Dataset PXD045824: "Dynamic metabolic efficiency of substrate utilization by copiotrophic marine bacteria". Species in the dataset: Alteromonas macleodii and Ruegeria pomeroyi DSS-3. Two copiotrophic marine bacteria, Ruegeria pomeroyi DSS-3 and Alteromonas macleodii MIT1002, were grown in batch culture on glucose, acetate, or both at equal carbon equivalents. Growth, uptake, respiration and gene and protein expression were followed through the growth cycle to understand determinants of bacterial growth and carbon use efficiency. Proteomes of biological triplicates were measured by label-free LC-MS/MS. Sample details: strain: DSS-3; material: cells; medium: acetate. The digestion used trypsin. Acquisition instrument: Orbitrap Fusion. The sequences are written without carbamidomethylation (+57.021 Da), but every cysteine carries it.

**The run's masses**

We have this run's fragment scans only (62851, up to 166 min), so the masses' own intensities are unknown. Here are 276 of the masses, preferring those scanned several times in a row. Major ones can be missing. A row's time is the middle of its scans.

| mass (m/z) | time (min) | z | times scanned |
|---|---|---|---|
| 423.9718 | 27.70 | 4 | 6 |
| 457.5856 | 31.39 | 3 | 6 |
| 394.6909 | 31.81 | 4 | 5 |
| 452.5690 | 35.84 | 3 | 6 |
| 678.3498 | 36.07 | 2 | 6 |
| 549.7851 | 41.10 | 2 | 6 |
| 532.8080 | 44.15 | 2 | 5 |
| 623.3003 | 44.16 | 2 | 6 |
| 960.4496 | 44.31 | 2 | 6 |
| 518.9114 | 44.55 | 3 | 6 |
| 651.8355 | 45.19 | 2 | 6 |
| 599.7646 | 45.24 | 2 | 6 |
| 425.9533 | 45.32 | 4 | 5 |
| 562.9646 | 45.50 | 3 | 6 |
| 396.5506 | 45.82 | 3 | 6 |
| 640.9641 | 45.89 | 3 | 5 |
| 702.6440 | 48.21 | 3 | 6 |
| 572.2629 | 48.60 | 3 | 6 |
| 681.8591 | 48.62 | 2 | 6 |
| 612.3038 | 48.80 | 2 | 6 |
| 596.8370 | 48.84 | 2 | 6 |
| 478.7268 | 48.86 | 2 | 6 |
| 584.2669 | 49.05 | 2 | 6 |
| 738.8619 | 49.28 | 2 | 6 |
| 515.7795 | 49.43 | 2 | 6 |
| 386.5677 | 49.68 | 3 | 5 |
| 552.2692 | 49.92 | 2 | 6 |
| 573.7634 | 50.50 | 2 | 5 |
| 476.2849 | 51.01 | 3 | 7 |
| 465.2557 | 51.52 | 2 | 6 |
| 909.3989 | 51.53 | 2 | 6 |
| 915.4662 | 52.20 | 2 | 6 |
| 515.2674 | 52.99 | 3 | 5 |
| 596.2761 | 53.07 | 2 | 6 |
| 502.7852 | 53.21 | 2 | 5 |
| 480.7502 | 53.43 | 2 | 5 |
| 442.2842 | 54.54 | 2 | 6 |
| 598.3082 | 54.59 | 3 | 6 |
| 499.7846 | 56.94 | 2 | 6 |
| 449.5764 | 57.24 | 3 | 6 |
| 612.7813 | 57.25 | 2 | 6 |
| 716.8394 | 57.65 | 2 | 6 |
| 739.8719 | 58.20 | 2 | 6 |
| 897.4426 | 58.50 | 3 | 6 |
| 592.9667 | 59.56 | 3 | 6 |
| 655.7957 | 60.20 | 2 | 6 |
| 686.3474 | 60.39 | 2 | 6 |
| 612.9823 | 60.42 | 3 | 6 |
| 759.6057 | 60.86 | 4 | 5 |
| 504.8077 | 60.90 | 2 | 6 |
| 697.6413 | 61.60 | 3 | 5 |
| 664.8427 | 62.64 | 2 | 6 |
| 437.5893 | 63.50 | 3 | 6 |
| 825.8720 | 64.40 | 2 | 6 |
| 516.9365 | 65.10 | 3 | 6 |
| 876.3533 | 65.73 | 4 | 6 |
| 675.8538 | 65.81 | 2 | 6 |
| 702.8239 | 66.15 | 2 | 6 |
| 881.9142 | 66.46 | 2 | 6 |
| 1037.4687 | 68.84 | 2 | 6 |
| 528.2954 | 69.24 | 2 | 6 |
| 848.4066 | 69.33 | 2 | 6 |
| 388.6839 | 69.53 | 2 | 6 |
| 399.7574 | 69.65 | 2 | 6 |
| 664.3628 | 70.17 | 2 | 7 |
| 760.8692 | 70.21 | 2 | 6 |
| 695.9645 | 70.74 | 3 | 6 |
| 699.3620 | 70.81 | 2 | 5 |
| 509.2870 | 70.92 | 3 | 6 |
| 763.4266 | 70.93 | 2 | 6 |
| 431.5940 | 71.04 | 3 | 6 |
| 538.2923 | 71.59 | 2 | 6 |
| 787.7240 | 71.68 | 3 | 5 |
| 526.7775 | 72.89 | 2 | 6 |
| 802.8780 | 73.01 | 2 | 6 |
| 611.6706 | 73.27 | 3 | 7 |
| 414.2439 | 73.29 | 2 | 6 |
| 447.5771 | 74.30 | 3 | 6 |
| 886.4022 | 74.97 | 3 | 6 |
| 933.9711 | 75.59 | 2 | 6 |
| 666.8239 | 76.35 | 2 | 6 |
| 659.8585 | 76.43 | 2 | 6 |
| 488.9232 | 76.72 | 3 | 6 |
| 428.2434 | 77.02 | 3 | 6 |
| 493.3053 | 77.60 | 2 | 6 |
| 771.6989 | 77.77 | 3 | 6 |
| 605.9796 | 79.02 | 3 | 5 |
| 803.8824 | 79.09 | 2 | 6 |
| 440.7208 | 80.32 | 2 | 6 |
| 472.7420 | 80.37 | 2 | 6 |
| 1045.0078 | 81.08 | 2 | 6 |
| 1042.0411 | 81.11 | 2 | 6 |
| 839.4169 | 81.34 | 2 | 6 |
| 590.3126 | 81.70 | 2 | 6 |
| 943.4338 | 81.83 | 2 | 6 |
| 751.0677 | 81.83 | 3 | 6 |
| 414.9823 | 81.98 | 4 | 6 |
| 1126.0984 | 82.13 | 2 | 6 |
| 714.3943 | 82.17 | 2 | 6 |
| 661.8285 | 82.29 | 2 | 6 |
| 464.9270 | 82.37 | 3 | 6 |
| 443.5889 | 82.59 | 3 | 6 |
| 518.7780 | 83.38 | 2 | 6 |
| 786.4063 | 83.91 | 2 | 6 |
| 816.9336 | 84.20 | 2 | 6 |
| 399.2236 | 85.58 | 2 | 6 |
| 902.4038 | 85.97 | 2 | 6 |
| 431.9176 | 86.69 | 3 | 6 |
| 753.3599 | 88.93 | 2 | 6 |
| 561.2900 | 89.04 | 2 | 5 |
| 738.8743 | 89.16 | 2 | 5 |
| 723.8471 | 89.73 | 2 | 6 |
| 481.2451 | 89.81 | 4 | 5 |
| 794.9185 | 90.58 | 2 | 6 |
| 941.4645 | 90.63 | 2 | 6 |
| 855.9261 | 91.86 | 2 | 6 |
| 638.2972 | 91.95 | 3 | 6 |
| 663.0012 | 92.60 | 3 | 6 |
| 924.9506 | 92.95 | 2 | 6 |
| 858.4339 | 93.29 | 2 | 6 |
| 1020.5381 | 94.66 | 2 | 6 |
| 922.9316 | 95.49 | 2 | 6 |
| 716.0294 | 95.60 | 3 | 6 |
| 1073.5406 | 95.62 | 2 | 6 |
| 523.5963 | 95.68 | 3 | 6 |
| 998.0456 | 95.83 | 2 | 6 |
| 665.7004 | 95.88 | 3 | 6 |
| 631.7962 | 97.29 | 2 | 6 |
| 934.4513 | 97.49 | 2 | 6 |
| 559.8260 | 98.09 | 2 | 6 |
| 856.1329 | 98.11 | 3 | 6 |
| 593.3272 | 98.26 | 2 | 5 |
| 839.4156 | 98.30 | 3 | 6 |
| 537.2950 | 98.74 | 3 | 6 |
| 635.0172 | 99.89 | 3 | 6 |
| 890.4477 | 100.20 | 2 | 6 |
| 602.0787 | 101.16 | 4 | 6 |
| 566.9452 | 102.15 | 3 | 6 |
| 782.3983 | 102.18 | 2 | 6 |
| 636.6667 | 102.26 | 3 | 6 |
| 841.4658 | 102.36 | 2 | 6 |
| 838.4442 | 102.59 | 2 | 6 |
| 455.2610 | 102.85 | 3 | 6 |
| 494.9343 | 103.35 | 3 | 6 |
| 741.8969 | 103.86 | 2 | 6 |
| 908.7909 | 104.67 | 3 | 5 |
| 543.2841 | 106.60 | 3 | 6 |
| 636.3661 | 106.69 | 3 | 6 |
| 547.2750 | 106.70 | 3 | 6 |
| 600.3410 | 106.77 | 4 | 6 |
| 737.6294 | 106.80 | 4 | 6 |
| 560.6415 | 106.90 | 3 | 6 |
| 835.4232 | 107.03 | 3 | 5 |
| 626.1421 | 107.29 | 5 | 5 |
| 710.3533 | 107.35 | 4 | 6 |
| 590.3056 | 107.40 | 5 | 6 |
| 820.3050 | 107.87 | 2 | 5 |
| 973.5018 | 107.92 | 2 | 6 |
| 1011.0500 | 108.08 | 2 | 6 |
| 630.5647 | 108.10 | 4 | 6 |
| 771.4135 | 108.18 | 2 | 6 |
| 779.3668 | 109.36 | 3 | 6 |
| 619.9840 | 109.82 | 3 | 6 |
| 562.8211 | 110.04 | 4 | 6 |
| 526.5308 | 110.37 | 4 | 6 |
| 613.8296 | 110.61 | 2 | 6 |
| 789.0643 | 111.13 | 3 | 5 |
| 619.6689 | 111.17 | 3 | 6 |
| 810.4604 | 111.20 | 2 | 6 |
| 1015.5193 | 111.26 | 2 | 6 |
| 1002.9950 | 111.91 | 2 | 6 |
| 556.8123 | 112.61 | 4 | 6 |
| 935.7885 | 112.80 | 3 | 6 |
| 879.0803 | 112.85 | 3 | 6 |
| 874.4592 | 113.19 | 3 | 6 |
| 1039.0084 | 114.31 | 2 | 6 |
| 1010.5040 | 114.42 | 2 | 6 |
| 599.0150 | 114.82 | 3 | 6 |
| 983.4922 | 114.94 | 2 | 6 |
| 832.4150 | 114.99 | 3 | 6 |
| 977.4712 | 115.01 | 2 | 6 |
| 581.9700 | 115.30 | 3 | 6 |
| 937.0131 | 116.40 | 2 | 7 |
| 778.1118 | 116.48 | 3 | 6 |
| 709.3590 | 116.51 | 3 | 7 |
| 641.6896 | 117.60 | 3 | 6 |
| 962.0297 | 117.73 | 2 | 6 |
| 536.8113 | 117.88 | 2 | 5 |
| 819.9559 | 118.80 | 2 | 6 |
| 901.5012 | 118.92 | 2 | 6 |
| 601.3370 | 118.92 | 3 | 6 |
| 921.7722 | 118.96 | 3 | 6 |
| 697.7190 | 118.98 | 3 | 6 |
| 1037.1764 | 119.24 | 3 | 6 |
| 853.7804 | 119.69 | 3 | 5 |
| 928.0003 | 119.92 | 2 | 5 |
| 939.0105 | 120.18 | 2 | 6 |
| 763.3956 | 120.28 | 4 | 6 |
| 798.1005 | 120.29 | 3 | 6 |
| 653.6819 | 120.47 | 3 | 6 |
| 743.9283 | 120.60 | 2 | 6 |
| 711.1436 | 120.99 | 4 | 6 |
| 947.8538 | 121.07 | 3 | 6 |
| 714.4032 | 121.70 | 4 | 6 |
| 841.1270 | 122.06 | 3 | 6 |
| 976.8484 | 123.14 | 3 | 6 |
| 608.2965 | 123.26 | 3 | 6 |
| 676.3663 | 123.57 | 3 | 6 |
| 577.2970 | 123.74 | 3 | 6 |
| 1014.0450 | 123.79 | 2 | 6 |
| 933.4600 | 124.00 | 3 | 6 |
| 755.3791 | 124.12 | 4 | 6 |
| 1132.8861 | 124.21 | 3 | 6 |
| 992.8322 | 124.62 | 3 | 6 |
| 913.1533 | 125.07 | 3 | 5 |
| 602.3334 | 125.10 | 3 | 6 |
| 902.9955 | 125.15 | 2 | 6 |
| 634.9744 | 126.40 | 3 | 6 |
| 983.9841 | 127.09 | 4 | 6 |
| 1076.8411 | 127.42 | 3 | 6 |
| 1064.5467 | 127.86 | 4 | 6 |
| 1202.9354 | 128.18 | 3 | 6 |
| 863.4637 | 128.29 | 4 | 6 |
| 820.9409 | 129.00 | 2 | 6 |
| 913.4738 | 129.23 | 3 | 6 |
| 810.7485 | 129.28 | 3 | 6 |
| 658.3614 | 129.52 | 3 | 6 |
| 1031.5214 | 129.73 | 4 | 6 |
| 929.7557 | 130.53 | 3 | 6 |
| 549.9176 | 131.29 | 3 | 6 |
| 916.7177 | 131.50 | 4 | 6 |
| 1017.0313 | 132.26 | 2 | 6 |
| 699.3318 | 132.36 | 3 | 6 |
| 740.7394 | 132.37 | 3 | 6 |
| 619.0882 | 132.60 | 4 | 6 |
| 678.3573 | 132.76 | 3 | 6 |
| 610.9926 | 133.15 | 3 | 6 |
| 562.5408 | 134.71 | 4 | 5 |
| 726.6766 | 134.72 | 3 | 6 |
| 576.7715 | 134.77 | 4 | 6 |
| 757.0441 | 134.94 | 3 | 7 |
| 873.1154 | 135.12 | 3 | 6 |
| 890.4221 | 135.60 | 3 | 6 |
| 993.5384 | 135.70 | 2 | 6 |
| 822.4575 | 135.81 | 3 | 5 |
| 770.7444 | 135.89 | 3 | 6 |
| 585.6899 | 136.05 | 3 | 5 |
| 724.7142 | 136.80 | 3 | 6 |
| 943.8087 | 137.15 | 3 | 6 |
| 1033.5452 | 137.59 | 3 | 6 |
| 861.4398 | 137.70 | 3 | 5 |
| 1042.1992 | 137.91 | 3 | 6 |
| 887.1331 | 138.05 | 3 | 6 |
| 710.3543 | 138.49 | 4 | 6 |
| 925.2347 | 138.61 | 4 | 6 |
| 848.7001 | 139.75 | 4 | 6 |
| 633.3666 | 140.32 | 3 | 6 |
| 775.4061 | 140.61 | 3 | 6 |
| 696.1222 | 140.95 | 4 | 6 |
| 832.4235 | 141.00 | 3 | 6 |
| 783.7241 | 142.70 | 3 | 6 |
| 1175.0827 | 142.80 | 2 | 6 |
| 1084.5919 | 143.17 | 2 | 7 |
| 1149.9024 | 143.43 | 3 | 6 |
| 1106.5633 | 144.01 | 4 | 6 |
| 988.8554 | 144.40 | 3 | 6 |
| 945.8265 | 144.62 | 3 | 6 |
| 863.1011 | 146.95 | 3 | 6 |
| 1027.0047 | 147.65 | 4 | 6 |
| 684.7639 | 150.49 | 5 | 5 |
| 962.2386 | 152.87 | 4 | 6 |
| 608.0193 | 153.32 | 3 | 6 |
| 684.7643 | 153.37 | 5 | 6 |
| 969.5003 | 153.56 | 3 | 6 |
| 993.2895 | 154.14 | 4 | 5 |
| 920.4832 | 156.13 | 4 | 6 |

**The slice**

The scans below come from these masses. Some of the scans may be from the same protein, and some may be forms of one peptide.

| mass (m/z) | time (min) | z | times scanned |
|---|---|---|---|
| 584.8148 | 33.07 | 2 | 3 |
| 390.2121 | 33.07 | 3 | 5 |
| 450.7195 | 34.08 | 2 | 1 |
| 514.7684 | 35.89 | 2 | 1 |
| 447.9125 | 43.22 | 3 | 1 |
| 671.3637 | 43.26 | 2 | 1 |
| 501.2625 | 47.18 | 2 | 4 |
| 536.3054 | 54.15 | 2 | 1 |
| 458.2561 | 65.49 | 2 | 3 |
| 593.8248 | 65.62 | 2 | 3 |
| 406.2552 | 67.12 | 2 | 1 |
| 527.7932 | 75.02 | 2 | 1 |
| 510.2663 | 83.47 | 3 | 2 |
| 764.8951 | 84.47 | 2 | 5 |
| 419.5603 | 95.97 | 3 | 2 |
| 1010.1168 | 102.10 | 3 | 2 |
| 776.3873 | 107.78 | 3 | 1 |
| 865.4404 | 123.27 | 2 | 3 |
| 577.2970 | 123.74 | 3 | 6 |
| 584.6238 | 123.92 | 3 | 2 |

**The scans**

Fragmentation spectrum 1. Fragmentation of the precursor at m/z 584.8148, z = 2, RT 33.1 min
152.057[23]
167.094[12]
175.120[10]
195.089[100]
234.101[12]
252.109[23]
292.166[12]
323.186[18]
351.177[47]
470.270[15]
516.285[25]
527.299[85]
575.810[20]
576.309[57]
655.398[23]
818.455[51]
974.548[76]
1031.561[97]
Peptide call: HGGVYKGPTPR
Match probability: 99%
Fragment annotation: 167.094 a2; 175.120 y1; 195.089 b2; 234.101 b3-H2O; 252.109 b3; 292.166 YK internal; 323.186 a4; 351.177 b4; 470.270 y4; 516.285 y10++; 527.299 y5; 575.810 precursor-H2O++; 576.309 precursor-NH3++; 655.398 y6; 818.455 y7; 974.548 y9; 1031.561 y10

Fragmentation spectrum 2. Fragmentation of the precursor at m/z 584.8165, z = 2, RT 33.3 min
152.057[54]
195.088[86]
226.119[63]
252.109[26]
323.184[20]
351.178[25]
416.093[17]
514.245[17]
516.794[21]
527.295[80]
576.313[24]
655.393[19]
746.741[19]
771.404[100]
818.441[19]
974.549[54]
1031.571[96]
The same precursor as scan 1 and at about the same time. Shared peaks include that scan's b2, b3, b4, y5, y6, y7, y9 and y10.
Peptide call: HGGVYKGPTPR
Match probability: 99%
Fragment annotation: 195.088 b2; 252.109 b3; 323.184 a4; 351.178 b4; 514.245 b5; 527.295 y5; 655.393 y6; 818.441 y7; 974.549 y9; 1031.571 y10

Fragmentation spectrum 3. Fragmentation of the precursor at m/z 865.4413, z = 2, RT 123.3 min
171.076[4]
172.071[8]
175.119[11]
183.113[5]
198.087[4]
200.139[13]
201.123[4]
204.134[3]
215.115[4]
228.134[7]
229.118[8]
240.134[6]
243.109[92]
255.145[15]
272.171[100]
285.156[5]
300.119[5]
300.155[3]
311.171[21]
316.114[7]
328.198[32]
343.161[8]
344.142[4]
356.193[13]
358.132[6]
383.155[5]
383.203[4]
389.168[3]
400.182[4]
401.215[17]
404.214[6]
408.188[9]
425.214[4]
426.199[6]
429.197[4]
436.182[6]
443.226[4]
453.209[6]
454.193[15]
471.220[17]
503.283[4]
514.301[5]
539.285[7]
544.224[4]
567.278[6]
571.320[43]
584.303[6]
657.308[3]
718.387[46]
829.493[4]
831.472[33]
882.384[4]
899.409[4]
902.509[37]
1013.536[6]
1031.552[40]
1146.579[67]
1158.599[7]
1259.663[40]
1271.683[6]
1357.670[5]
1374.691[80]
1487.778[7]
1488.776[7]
Peptide call: AGNIDLDEALFGLEPR
Match probability: 99%
Fragment annotation: 172.071 GN internal; 175.119 y1; 200.139 NI-CO internal; 201.123 ID-CO internal; 215.115 a3; 228.134 NI internal; 229.118 ID internal; 243.109 b3; 255.145 y2-NH3; 272.171 y2; 285.156 GNI internal; 300.155 GLE internal; 316.114 DEA internal; 328.198 a4; 343.161 NID internal; 344.142 DLD internal; 356.193 b4; 383.203 y3-H2O; 400.182 GNID internal; 401.215 y3; 429.197 LDEA internal; 443.226 a5; 453.209 b5-H2O; 454.193 b5-NH3; 471.220 b5; 514.301 y4; 567.278 b6-NH3; 571.320 y5; 584.303 b6; 718.387 y6; 831.472 y7; 882.384 b9-NH3; 899.409 b9; 902.509 y8; 1013.536 y9-H2O; 1031.552 y9; 1146.579 y10; 1259.663 y11; 1357.670 y12-NH3; 1374.691 y12; 1487.778 y13; 1488.776 y13 M+1

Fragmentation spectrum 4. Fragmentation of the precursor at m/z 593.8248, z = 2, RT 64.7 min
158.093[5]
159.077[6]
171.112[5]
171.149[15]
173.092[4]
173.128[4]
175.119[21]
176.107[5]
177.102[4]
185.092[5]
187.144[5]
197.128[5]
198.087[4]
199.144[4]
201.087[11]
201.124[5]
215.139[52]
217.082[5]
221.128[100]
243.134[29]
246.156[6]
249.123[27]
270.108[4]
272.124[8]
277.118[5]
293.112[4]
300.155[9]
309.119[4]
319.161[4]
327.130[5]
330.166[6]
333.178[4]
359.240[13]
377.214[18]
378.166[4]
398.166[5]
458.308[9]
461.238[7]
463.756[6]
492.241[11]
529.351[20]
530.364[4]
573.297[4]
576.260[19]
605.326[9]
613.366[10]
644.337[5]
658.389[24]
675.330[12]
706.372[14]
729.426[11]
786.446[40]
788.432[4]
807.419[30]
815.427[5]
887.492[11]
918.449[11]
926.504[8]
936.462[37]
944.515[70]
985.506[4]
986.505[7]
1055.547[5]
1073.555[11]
Peptide call: LEGTGAEAVLAR
Match probability: 99%
Fragment annotation: 158.093 y1-NH3; 159.077 GT internal; 171.112 AV internal; 173.092 AE-CO internal; 175.119 y1; 201.087 AE internal; 215.139 a2; 243.134 b2; 246.156 y2; 272.124 AEA internal; 300.155 b3; 359.240 y3; 458.308 y4; 463.756 y10-H2O++; 529.351 y5; 658.389 y6; 729.426 y7; 786.446 y8; 887.492 y9; 926.504 y10-H2O; 944.515 y10; 1055.547 y11-H2O; 1073.555 y11
Apparently also in the isolation window: TFETTLDTTR/2 at m/z 592.79, with 249.123 b2; 377.214 y3; 378.166 b3; 492.241 y4; 605.326 y5; 706.372 y6; 807.419 y7; 936.462 y8

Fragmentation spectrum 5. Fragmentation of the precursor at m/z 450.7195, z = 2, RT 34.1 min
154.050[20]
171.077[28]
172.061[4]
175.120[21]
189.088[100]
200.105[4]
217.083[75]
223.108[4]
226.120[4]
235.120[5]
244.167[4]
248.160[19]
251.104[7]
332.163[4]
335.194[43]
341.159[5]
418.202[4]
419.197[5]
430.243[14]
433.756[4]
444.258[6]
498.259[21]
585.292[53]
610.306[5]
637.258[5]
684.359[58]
Peptide call: SEVSYSTK
Match probability: 99%
Fragment annotation: 189.088 a2; 217.083 b2; 223.108 SY-CO internal; 248.160 y2; 251.104 SY internal; 335.194 y3; 498.259 y4; 585.292 y5; 684.359 y6

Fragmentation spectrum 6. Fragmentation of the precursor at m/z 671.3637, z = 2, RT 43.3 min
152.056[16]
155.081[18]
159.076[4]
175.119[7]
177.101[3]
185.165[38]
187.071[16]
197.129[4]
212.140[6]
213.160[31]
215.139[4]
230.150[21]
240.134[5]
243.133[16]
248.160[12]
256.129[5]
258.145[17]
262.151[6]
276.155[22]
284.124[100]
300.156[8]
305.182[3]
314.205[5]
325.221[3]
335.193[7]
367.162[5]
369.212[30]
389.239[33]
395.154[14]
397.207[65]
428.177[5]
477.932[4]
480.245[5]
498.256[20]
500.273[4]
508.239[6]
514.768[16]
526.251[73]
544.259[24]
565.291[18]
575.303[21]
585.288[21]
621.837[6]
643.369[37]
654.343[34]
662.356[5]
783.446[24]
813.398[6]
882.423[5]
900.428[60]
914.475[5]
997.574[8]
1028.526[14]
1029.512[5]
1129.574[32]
Against scan 5, the neutral mass is about 441.29 Da heavier. Recurring here: scan 5's y2, y3, y4 and y5.
Peptide call: VLTKSEVSYSTK
Match probability: 99%
Fragment annotation: 185.165 a2; 213.160 b2; 230.150 y2-H2O; 248.160 y2; 314.205 b3; 335.193 y3; 480.245 y4-H2O; 498.256 y4; 514.768 y9++; 565.291 y10++; 585.288 y5; 621.837 y11++; 662.356 precursor-H2O++; 813.398 y7; 882.423 y8-H2O; 900.428 y8; 1028.526 y9; 1129.574 y10

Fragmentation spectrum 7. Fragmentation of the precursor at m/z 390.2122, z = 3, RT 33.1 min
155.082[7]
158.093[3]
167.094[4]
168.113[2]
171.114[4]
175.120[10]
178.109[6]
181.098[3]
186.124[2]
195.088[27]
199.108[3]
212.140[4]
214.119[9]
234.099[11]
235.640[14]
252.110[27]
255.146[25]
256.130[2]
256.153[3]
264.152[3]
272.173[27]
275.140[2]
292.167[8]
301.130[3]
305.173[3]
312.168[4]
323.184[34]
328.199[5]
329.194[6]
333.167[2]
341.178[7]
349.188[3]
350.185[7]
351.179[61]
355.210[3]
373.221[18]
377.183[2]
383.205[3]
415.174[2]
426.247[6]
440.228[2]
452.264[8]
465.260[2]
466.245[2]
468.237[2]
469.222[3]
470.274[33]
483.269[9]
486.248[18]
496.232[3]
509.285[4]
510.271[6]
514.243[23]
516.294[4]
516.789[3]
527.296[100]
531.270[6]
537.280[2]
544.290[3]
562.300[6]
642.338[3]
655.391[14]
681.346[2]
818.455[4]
Same neutral mass as scan 1, in a different charge state and at about the same time. Shared peaks include scan 1's b2, b3, b4, y1, y4, y5, y6 and y7.
Peptide call: HGGVYKGPTPR
Match probability: 99%
Fragment annotation: 155.082 GP internal; 158.093 y1-NH3; 167.094 a2; 171.114 PT-CO internal; 175.120 y1; 178.109 y3-H2O++; 181.098 PT-H2O internal; 186.124 KG internal; 195.088 b2; 199.108 PT internal; 214.119 GGV internal; 234.099 b3-H2O; 235.640 y4++; 252.110 b3; 255.146 y2-NH3; 256.130 GPT internal; 264.152 y5++; 272.173 y2; 292.167 YK internal; 323.184 a4; 328.199 y6++; 333.167 b4-H2O; 341.178 b7-H2O++; 349.188 YKG internal; 350.185 b7++; 351.179 b4; 355.210 y3-H2O; 373.221 y3; 377.183 GGVY internal; 440.228 b9-H2O++; 452.264 y4-H2O; 470.274 y4; 486.248 a5; 496.232 b5-H2O; 509.285 y5-H2O; 510.271 y5-NH3; 514.243 b5; 527.296 y5; 642.338 b6; 655.391 y6; 681.346 b7-H2O; 818.455 y7

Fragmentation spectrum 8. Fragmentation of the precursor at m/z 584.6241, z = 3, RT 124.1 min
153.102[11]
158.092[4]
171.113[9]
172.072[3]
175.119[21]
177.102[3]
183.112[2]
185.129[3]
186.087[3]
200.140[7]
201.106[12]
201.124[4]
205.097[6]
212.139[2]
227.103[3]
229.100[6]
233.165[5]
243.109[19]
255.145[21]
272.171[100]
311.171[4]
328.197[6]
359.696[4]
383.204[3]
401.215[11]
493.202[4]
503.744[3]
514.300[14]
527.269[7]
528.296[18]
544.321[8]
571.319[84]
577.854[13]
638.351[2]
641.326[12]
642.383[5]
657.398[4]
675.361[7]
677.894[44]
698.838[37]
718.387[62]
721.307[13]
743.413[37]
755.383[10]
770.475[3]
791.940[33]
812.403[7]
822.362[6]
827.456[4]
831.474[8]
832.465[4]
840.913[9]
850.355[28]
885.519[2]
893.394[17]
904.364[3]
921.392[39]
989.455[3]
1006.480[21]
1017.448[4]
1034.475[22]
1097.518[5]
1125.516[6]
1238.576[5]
Relative to scan 3, this peptide measures about 21.98 Da heavier. Recurring here: scan 3's b3, y1, y2, y3, y4, y5, y6 and y7. Moved by the same mass: scan 3's b9 to 921.392.
Peptide call: AGNIDLDEALFGLEPR plus a sodium ion in place of a proton (+21.982 Da), site not determined
Match probability: 90%
Fragment annotation: 158.092 y1-NH3; 171.113 GL internal; 172.072 GN internal; 175.119 y1; 177.102 FG-CO internal; 185.129 AL internal; 205.097 FG internal; 227.103 EP internal; 243.109 b3; 255.145 y2-NH3; 272.171 y2; 359.696 y6++; 383.204 y3-H2O; 401.215 y3; 514.300 y4; 571.319 y5; 641.326 y11++; 698.838 y12++; 718.387 y6; 721.307 b7; 755.383 y13++; 812.403 y14++; 822.362 a8; 831.474 y7; 840.913 y15++; 850.355 b8; 893.394 a9; 904.364 b9-NH3; 921.392 b9; 1006.480 a10; 1017.448 b10-NH3; 1034.475 b10; 1238.576 b12

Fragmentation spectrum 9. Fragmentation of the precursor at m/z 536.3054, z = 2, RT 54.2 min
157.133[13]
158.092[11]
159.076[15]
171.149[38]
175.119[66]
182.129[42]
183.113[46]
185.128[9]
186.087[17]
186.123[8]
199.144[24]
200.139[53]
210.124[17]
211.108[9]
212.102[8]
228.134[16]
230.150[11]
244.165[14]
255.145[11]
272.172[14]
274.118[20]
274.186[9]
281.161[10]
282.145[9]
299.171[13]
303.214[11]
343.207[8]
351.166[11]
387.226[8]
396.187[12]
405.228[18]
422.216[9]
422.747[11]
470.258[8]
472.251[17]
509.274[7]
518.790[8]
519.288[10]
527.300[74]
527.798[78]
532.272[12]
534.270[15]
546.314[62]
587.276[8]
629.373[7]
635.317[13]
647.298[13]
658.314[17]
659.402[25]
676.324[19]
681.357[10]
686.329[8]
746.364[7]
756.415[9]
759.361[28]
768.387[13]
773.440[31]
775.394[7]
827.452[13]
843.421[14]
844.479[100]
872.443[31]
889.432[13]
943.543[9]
Peptide call: QVANLGWKR
Match probability: 99%
Fragment annotation: 158.092 y1-NH3; 175.119 y1; 186.087 AN internal; 200.139 a2; 210.124 b2-H2O; 211.108 b2-NH3; 228.134 b2; 281.161 b3-H2O; 282.145 b3-NH3; 299.171 b3; 303.214 y2; 387.226 y6++; 396.187 b4-NH3; 422.747 y7++; 509.274 b5-NH3; 527.300 precursor-H2O++; 527.798 precursor-NH3++; 546.314 y4; 659.402 y5; 756.415 y6-NH3; 773.440 y6; 827.452 y7-NH3; 844.479 y7; 943.543 y8
Apparently also in the isolation window: VVITADEAPR/2 at m/z 535.79, with 199.144 b2; 272.172 y2; 343.207 y3; 472.251 y4; 587.276 y5; 658.314 y6; 759.361 y7; 872.443 y8

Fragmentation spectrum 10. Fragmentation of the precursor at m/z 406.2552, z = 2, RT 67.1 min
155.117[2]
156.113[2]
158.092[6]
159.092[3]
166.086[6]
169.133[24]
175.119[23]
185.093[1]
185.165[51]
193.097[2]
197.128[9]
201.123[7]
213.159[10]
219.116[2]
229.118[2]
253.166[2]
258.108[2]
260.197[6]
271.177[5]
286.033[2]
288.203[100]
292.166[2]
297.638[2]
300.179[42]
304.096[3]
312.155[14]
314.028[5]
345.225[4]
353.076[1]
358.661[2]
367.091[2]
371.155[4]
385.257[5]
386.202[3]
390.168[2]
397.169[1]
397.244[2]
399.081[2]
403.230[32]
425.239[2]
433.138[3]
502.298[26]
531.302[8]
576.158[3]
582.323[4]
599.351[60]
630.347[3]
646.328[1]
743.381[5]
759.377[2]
Peptide call: LVPVDLR
Match probability: 99%
Fragment annotation: 158.092 y1-NH3; 169.133 VP-CO internal; 175.119 y1; 185.165 a2; 197.128 VP internal; 201.123 DL-CO internal; 213.159 b2; 229.118 DL internal; 271.177 y2-NH3; 288.203 y2; 300.179 y5++; 312.155 PVD internal; 386.202 y3-NH3; 403.230 y3; 425.239 PVDL internal; 502.298 y4; 582.323 y5-NH3; 599.351 y5

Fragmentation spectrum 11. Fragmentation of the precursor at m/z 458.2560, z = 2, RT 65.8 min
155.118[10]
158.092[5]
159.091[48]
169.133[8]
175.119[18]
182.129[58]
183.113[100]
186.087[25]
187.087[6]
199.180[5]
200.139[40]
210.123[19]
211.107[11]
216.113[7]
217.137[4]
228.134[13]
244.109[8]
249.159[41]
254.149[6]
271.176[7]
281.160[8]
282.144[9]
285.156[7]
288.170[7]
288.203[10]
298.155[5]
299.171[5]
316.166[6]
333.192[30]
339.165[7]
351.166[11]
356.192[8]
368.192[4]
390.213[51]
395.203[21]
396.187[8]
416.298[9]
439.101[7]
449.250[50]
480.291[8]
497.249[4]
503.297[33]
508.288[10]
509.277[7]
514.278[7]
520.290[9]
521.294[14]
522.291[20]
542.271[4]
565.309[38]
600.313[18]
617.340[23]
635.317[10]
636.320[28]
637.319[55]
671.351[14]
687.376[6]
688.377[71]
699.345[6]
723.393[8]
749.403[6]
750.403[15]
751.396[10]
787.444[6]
Against scan 9, the neutral mass is about 156.10 Da lighter. Recurring here: scan 9's b2 and b3. Shifted by that mass: that scan's y4 to 390.213 (y3 here), y5 to 503.297 (y4 here), y6 to 617.340 (y5 here), y7 to 688.377 (y6 here), y8 to 787.444 (y7 here).
Peptide call: QVANLGWK
Match probability: 99%
Fragment annotation: 158.092 AN-CO internal; 159.091 immonium W; 186.087 AN internal; 200.139 a2; 210.123 b2-H2O; 211.107 b2-NH3; 216.113 GW-CO internal; 228.134 b2; 244.109 GW internal; 271.176 a3; 281.160 b3-H2O; 282.144 b3-NH3; 285.156 VAN internal; 299.171 b3; 316.166 y2-NH3; 333.192 y2; 356.192 ANLG internal; 390.213 y3; 395.203 b4-H2O; 396.187 b4-NH3; 449.250 precursor-H2O++; 503.297 y4; 508.288 b5-H2O; 565.309 b6-H2O; 600.313 y5-NH3; 617.340 y5; 671.351 y6-NH3; 688.377 y6; 787.444 y7

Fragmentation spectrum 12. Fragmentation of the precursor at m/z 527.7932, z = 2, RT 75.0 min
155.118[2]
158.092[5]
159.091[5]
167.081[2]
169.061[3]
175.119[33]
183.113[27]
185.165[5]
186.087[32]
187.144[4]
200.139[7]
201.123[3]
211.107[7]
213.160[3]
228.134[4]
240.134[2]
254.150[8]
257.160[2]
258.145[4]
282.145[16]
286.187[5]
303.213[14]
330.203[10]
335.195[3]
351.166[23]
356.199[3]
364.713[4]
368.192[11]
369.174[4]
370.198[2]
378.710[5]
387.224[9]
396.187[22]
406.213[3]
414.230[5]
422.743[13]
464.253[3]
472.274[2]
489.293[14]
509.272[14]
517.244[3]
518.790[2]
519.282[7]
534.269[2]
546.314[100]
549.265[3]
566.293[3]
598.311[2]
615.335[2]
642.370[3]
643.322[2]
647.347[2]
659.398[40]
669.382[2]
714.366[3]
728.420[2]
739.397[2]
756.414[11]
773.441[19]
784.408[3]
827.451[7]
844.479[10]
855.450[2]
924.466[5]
Against scan 9, this peptide measures about 17.02 Da lighter. Recurring here: scan 9's y1, y2, y4, y5, y6, y6++, y7 and y7++. Moved by the same mass: that scan's b2 to 211.107, b3 to 282.145.
Peptide call: (pyro)-QVANLGWKR
Match probability: 99%
Fragment annotation: 158.092 y1-NH3; 159.091 immonium W; 175.119 y1; 183.113 a2; 186.087 AN internal; 200.139 NL-CO internal; 211.107 b2; 228.134 NL internal; 254.150 a3; 282.145 b3; 286.187 y2-NH3; 303.213 y2; 330.203 y5++; 368.192 a4; 378.710 y6-NH3++; 387.224 y6++; 396.187 b4; 414.230 y7-NH3++; 422.743 y7++; 472.274 y8++; 489.293 y3; 509.272 b5; 518.790 precursor-H2O++; 519.282 precursor-NH3++; 546.314 y4; 549.265 b6-NH3; 566.293 b6; 642.370 y5-NH3; 659.398 y5; 756.414 y6-NH3; 773.441 y6; 827.451 y7-NH3; 844.479 y7

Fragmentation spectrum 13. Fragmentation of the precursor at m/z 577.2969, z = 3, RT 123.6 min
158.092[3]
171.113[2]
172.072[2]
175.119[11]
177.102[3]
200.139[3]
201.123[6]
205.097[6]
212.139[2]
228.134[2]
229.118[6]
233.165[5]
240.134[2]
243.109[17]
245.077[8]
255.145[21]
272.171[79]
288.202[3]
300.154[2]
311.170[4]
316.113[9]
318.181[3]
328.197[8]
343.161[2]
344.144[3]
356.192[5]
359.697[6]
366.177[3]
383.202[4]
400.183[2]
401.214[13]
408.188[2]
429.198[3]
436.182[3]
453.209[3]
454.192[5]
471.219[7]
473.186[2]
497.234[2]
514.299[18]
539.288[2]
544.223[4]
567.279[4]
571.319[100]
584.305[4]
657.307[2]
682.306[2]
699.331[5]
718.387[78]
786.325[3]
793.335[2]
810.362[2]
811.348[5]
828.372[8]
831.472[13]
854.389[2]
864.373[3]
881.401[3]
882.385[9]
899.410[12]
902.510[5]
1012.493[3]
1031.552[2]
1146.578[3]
Same neutral mass as scan 3, at another charge and at about the same time. Recurring here: that scan's y3, y4, y5, y6, y7, y8, y9 and y10.
Peptide call: AGNIDLDEALFGLEPR
Match probability: 99%
Fragment annotation: 158.092 y1-NH3; 171.113 GL internal; 172.072 GN internal; 175.119 y1; 177.102 FG-CO internal; 200.139 NI-CO internal; 201.123 ID-CO internal; 205.097 FG internal; 228.134 NI internal; 229.118 ID internal; 243.109 b3; 245.077 DE internal; 255.145 y2-NH3; 272.171 y2; 300.154 GLE internal; 316.113 DEA internal; 318.181 LFG internal; 328.197 a4; 343.161 NID internal; 344.144 DLD internal; 356.192 b4; 359.697 y6++; 383.202 y3-H2O; 400.183 GNID internal; 401.214 y3; 429.198 LDEA internal; 453.209 b5-H2O; 454.192 b5-NH3; 471.219 b5; 473.186 DLDE internal; 514.299 y4; 567.279 b6-NH3; 571.319 y5; 584.305 b6; 682.306 b7-NH3; 699.331 b7; 718.387 y6; 810.362 b8-H2O; 811.348 b8-NH3; 828.372 b8; 831.472 y7; 881.401 b9-H2O; 882.385 b9-NH3; 899.410 b9; 902.510 y8; 1012.493 b10; 1031.552 y9; 1146.578 y10

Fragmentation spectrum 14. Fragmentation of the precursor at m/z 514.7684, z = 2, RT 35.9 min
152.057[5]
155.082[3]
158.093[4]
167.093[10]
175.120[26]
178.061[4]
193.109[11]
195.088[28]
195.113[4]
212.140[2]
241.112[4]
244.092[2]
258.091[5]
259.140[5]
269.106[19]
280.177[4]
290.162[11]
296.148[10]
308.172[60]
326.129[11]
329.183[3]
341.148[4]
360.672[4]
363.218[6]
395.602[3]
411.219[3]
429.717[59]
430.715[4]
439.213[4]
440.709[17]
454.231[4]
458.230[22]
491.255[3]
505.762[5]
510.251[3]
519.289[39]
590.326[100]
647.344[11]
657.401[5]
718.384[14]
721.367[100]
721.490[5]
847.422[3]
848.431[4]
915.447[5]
Peptide call: IGHMAGSVTR
Match probability: 99%
Fragment annotation: 158.093 y1-NH3; 167.093 GH-CO internal; 175.120 y1; 195.088 GH internal; 241.112 HM-CO internal; 259.140 y2-NH3; 269.106 HM internal; 280.177 a3; 290.162 b3-H2O; 308.172 b3; 326.129 GHM internal; 411.219 a4; 429.717 y8++; 439.213 b4; 458.230 y9++; 505.762 precursor-H2O++; 510.251 b5; 519.289 y5; 590.326 y6; 721.367 y7; 915.447 y9

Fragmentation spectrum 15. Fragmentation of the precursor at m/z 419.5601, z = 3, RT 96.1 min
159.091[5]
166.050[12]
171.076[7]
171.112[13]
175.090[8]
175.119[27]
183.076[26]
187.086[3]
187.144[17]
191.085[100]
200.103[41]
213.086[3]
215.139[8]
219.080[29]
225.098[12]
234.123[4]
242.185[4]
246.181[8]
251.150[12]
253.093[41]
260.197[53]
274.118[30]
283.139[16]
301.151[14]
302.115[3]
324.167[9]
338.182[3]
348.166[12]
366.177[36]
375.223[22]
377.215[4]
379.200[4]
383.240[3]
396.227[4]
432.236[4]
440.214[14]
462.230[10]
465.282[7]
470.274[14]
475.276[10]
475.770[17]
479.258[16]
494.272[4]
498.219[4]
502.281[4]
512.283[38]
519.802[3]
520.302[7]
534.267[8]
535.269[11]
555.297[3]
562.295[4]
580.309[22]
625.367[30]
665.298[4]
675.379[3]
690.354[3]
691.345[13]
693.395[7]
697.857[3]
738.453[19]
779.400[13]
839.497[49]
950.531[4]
Peptide call: SMAQTLLHDLK
Match probability: 99%
Fragment annotation: 191.085 a2; 219.080 b2; 242.185 y2-H2O; 260.197 y2; 283.139 AQT-H2O internal; 301.151 AQT internal; 366.177 LHD internal; 375.223 y3; 465.282 TLLH internal; 475.276 y8-H2O++; 475.770 y8-NH3++; 479.258 LLHD internal; 494.272 y4-H2O; 512.283 y4; 519.802 y9++; 625.367 y5; 738.453 y6; 839.497 y7; 950.531 y8-NH3

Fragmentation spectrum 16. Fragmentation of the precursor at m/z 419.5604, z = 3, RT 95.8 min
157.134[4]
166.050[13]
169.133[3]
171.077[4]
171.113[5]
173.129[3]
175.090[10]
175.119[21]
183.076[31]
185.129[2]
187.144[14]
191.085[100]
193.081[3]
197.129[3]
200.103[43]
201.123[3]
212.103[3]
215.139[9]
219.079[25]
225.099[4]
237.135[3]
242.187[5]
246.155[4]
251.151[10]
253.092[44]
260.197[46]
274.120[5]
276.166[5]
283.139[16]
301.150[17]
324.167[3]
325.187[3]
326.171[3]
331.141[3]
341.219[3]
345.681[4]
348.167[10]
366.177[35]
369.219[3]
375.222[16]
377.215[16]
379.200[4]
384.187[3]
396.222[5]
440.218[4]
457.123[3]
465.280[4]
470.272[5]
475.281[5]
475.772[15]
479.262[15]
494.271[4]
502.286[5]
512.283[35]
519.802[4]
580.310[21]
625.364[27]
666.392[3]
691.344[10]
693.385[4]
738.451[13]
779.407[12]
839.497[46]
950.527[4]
The same precursor as scan 15 and at about the same time. Shared peaks include that scan's b2, y2, y3, y4, y5, y6, y7 and y9++.
Peptide call: SMAQTLLHDLK
Match probability: 99%
Fragment annotation: 187.144 TL-CO internal; 191.085 a2; 197.129 TL-H2O internal; 200.103 AQ internal; 215.139 TL internal; 219.079 b2; 225.099 HD-CO internal; 242.187 y2-H2O; 251.151 LH internal; 253.092 HD internal; 260.197 y2; 283.139 AQT-H2O internal; 301.150 AQT internal; 331.141 MAQ internal; 366.177 LHD internal; 375.222 y3; 465.280 TLLH internal; 475.281 y8-H2O++; 475.772 y8-NH3++; 479.262 LLHD internal; 494.271 y4-H2O; 512.283 y4; 519.802 y9++; 625.364 y5; 738.451 y6; 839.497 y7; 950.527 y8-NH3

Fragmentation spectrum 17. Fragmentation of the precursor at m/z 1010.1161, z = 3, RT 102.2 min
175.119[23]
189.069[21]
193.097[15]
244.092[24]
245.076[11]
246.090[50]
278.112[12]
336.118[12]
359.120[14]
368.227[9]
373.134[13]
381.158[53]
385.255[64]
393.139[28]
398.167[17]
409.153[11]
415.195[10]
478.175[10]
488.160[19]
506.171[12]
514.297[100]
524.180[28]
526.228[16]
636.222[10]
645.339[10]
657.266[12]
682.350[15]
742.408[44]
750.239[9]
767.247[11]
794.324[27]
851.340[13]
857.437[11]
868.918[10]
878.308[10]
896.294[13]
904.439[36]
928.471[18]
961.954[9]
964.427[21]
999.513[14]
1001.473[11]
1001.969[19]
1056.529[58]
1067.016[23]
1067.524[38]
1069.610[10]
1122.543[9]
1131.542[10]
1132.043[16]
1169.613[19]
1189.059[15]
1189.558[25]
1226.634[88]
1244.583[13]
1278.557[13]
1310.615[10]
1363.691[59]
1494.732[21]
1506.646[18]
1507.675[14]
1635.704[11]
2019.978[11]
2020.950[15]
Peptide call: MGGYDQDEIPDANQMHGLGAADLDEPLR
Match probability: 99%
Fragment annotation: 175.119 y1; 189.069 b2; 244.092 DQ internal; 245.076 DE internal; 246.090 b3; 278.112 GGY internal; 336.118 GYD internal; 359.120 DQD internal; 368.227 y3-NH3; 373.134 QDE internal; 381.158 a4; 385.255 y3; 393.139 GGYD internal; 398.167 PDAN internal; 409.153 b4; 488.160 DQDE internal; 506.171 b5-H2O; 514.297 y4; 524.180 b5; 526.228 PDANQ internal; 657.266 PDANQM internal; 682.350 y13++; 742.408 y6; 750.239 b7-NH3; 857.437 y7; 868.918 y16++; 904.439 y17++; 928.471 y8; 961.954 y18++; 999.513 y9; 1001.473 y19-H2O++; 1001.969 y19-NH3++; 1056.529 y10; 1067.016 y20++; 1067.524 y20++ M+1; 1122.543 y21-H2O++; 1131.542 y21++; 1132.043 y21++ M+1; 1169.613 y11; 1189.059 y22++; 1189.558 y22++ M+1; 1226.634 y12; 1363.691 y13; 1494.732 y14

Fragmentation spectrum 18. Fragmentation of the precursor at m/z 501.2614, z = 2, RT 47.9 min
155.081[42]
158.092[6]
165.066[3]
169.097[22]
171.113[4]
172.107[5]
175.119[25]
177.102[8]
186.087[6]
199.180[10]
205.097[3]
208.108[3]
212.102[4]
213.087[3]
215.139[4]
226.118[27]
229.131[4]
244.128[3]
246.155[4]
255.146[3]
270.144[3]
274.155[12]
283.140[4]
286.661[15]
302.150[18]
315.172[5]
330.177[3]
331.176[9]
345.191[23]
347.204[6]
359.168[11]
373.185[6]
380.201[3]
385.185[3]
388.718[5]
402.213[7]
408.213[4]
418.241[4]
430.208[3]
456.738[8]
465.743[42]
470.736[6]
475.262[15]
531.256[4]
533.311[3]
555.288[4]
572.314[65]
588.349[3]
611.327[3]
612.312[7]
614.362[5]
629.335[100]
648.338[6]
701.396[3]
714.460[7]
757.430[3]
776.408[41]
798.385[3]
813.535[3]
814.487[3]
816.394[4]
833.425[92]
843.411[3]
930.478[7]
Peptide call: APGFGPGATAR
Match probability: 99%
Fragment annotation: 155.081 PG internal; 158.092 y1-NH3; 169.097 b2; 175.119 y1; 177.102 GF-CO internal; 205.097 GF internal; 208.108 b3-H2O; 212.102 GPG internal; 226.118 b3; 229.131 y2-NH3; 244.128 ATA internal; 246.155 y2; 283.140 GPGA internal; 286.661 y6++; 302.150 PGF internal; 315.172 y7++; 330.177 y3-NH3; 345.191 a4; 347.204 y3; 359.168 PGFG internal; 373.185 b4; 402.213 a5; 408.213 y9-H2O++; 418.241 y4; 430.208 b5; 456.738 y10-H2O++; 465.743 y10++; 475.262 y5; 555.288 y6-NH3; 572.314 y6; 611.327 y7-H2O; 612.312 y7-NH3; 629.335 y7; 776.408 y8; 816.394 y9-NH3; 833.425 y9; 930.478 y10

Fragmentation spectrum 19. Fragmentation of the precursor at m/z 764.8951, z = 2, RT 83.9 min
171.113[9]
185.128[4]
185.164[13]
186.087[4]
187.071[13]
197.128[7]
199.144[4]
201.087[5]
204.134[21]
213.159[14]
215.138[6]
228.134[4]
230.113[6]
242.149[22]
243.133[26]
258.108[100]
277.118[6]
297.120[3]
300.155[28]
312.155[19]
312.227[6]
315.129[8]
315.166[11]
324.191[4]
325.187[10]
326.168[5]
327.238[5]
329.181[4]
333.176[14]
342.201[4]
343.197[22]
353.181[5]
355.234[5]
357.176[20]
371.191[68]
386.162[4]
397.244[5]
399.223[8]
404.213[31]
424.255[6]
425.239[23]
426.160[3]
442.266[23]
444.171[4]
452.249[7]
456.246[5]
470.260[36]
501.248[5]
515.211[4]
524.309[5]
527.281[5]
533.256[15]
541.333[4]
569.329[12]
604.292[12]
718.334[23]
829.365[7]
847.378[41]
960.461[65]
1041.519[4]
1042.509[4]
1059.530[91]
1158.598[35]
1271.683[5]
Peptide call: AGELVVIENAEAEGK
Match probability: 99%
Fragment annotation: 185.164 LV-CO internal; 186.087 NA internal; 187.071 GE internal; 199.144 VV internal; 201.087 AE internal; 204.134 y2; 213.159 LV internal; 215.138 EL-CO internal; 230.113 a3; 243.133 EL internal; 258.108 b3; 297.120 ENA-H2O internal; 300.155 GEL internal; 312.227 LVV internal; 315.129 ENA internal; 315.166 y3-H2O; 324.191 ELV-H2O internal; 333.176 y3; 342.201 ELV internal; 343.197 a4; 353.181 b4-H2O; 357.176 IEN internal; 371.191 b4; 399.223 GELV internal; 404.213 y4; 442.266 a5; 444.171 ENAE internal; 452.249 b5-H2O; 456.246 VIEN internal; 470.260 b5; 533.256 y5; 541.333 a6; 569.329 b6; 604.292 y6; 718.334 y7; 829.365 y8-H2O; 847.378 y8; 960.461 y9; 1041.519 y10-H2O; 1042.509 y10-NH3; 1059.530 y10; 1158.598 y11; 1271.683 y12

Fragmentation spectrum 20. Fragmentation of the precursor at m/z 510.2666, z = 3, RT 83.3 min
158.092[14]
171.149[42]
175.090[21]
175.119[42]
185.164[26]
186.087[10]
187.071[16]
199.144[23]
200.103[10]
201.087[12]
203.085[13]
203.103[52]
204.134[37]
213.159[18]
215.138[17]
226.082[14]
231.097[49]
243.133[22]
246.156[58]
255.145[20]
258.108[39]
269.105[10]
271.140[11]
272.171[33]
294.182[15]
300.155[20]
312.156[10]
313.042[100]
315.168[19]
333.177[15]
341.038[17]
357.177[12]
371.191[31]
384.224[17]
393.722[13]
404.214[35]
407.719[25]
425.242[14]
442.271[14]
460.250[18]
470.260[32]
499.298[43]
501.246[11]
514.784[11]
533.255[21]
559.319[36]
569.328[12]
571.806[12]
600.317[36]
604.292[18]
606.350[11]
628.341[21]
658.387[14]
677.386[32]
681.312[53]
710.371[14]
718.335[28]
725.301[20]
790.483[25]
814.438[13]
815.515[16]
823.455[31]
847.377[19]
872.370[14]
The same neutral mass as scan 19, at another charge. Recurring here: that scan's b6, y2, y3, y4, y5, y6, y7 and y8.
Peptide call: AGELVVIENAEAEGK
Match probability: 99%
Fragment annotation: 204.134 y2; 258.108 b3; 300.155 GEL internal; 315.168 y3-H2O; 333.177 y3; 357.177 IEN internal; 371.191 b4; 404.214 y4; 470.260 b5; 533.255 y5; 569.328 b6; 604.292 y6; 718.335 y7; 847.377 y8

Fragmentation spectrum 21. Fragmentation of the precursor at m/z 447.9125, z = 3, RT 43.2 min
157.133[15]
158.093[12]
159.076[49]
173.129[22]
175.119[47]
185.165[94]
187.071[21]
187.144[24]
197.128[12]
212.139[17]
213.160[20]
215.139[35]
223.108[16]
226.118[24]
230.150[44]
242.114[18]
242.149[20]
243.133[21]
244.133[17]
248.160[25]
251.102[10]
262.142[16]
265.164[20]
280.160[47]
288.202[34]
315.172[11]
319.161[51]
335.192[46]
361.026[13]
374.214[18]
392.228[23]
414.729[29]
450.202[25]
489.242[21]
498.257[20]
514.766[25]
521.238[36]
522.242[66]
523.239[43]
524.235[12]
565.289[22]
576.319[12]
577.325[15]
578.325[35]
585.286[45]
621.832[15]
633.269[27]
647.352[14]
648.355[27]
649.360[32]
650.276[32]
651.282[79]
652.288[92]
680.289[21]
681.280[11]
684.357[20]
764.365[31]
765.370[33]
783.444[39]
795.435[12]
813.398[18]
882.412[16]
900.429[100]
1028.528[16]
Same neutral mass as scan 6, at another charge and at about the same time. The peaks in common include scan 6's y4, y5, y7, y8, y9, y9++, y10++ and y11++.
Peptide call: VLTKSEVSYSTK
Match probability: 99%
Fragment annotation: 185.165 a2; 213.160 b2; 230.150 y2-H2O; 248.160 y2; 335.192 y3; 498.257 y4; 514.766 y9++; 565.289 y10++; 585.286 y5; 621.832 y11++; 684.357 y6; 813.398 y7; 882.412 y8-H2O; 900.429 y8; 1028.528 y9

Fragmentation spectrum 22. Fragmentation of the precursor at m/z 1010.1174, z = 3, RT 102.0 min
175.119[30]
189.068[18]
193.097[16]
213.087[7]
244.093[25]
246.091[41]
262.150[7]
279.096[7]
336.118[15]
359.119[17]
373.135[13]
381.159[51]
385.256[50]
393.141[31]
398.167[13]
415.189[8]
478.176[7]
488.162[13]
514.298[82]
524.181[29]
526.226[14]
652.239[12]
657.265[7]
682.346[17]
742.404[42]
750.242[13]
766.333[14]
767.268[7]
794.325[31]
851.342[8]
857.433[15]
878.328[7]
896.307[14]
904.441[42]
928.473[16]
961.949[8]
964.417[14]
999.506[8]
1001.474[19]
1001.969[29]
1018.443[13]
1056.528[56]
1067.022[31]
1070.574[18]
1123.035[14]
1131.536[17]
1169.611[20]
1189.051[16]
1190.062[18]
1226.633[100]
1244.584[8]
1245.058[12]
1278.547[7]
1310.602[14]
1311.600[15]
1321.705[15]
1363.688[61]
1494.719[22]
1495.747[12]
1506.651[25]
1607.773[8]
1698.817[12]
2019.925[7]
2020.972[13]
The same precursor as scan 17 and at about the same time. Shared peaks include scan 17's y13, y13++, y14, y17++, y18++, y20++, y21++ and y22++.
Peptide call: MGGYDQDEIPDANQMHGLGAADLDEPLR
Match probability: 99%
Fragment annotation: 175.119 y1; 189.068 b2; 213.087 PD internal; 244.093 DQ internal; 246.091 b3; 279.096 YD internal; 336.118 GYD internal; 359.119 DQD internal; 373.135 QDE internal; 385.256 y3; 393.141 GGYD internal; 398.167 PDAN internal; 488.162 DQDE internal; 514.298 y4; 524.181 b5; 526.226 PDANQ internal; 652.239 b6; 657.265 PDANQM internal; 682.346 y13++; 742.404 y6; 750.242 b7-NH3; 767.268 b7; 857.433 y7; 896.307 b8; 904.441 y17++; 928.473 y8; 961.949 y18++; 999.506 y9; 1001.474 y19-H2O++; 1001.969 y19-NH3++; 1056.528 y10; 1067.022 y20++; 1123.035 y21-NH3++; 1131.536 y21++; 1169.611 y11; 1189.051 y22++; 1226.633 y12; 1244.584 y23-NH3++; 1310.602 y24++; 1363.688 y13; 1494.719 y14; 2019.925 y19

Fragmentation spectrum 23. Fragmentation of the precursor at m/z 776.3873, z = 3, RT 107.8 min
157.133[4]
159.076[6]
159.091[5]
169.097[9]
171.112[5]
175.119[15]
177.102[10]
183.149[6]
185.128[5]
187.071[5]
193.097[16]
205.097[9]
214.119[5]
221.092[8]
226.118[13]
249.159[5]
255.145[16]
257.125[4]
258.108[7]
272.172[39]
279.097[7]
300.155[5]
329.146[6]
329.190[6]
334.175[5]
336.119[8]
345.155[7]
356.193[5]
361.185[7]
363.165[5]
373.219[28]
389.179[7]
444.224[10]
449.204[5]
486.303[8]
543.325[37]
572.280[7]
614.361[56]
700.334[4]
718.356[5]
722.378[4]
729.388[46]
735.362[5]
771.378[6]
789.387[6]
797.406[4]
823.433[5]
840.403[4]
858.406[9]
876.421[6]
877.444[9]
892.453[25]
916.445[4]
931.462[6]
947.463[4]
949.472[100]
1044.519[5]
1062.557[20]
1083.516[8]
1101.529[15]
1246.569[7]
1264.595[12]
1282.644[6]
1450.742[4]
Peptide call: GFGTVGAQASPAGYLGYDAGLTPR picked at isotope +1
Match probability: 90%
Fragment annotation: 159.076 GT internal; 169.097 PA internal; 171.112 LG internal; 175.119 y1; 177.102 a2; 187.071 DA internal; 193.097 GY-CO internal; 205.097 b2; 221.092 GY internal; 226.118 PAG internal; 255.145 y2-NH3; 257.125 GAQ internal; 272.172 y2; 279.097 YD internal; 334.175 GYL internal; 336.119 GYD internal; 345.155 b4-H2O; 356.193 y3-NH3; 363.165 b4; 373.219 y3; 389.179 PAGY internal; 444.224 b5-H2O; 449.204 LGYD internal; 486.303 y4; 543.325 y5; 572.280 b7-H2O; 614.361 y6; 700.334 b8-H2O; 718.356 b8; 729.388 y7; 771.378 b9-H2O; 789.387 b9; 858.406 b10-H2O; 876.421 b10; 892.453 y8; 931.462 y9-H2O; 949.472 y9; 1044.519 b12; 1062.557 y10; 1083.516 b13-H2O; 1101.529 b13; 1264.595 b14; 1282.644 y12; 1450.742 y14

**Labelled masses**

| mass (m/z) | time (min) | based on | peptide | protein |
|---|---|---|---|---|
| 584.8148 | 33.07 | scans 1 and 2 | HGGVYKGPTPR | rplD |
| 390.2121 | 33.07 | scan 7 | HGGVYKGPTPR | rplD |
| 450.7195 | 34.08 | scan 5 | SEVSYSTK | rplD |
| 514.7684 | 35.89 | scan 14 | IGHMAGSVTR | Sarcosine oxidase, gamma subunit family (Q5LSM0) |
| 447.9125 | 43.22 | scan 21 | VLTKSEVSYSTK | rplD |
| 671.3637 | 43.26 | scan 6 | VLTKSEVSYSTK | rplD |
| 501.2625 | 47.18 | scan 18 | APGFGPGATAR | Sarcosine oxidase, gamma subunit family (Q5LSM0) |
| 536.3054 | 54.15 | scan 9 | QVANLGWKR | rplD |
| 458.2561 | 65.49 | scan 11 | QVANLGWK | rplD |
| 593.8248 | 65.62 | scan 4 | LEGTGAEAVLAR | Sarcosine oxidase, gamma subunit family (Q5LSM0) |
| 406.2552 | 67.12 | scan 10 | LVPVDLR | Sarcosine oxidase, gamma subunit family (Q5LSM0) |
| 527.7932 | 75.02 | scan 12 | (pyro)-QVANLGWKR | rplD |
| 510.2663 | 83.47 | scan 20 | AGELVVIENAEAEGK | rplD |
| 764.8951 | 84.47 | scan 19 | AGELVVIENAEAEGK | rplD |
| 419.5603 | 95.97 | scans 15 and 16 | SMAQTLLHDLK | Sarcosine oxidase, gamma subunit family (Q5LSM0) |
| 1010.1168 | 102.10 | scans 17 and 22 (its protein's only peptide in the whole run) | MGGYDQDEIPDANQMHGLGAADLDEPLR | Asp/Glu racemase (A0A850LIX1) (rests on one peptide) |
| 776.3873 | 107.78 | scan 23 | GFGTVGAQASPAGYLGYDAGLTPR picked at isotope +1 | Oligopeptide/dipeptide ABC transporter, periplasmic substrate-binding protein (Q5LLZ1) |
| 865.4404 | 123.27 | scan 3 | AGNIDLDEALFGLEPR | rplD |
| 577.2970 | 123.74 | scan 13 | AGNIDLDEALFGLEPR | rplD |
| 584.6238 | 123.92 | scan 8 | AGNIDLDEALFGLEPR plus a sodium ion in place of a proton (+21.982 Da), site not determined | rplD |

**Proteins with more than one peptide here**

- Scans 1, 2, 3, 5, 6, 7, 8, 9, 11, 12, 13, 19, 20 and 21: 7 peptides of Large ribosomal subunit protein uL4 (rplD, Q5LLU7). These scans cover residues 13-28, 50-61, 84-94, 119-133 and 140-148 of its 205 residues.
- Scans 4, 10, 14, 15, 16 and 18: 5 peptides of Sarcosine oxidase, gamma subunit family (SPO1747, Q5LSM0). These scans cover residues 115-144, 147-156 and 169-179 of its 189 residues.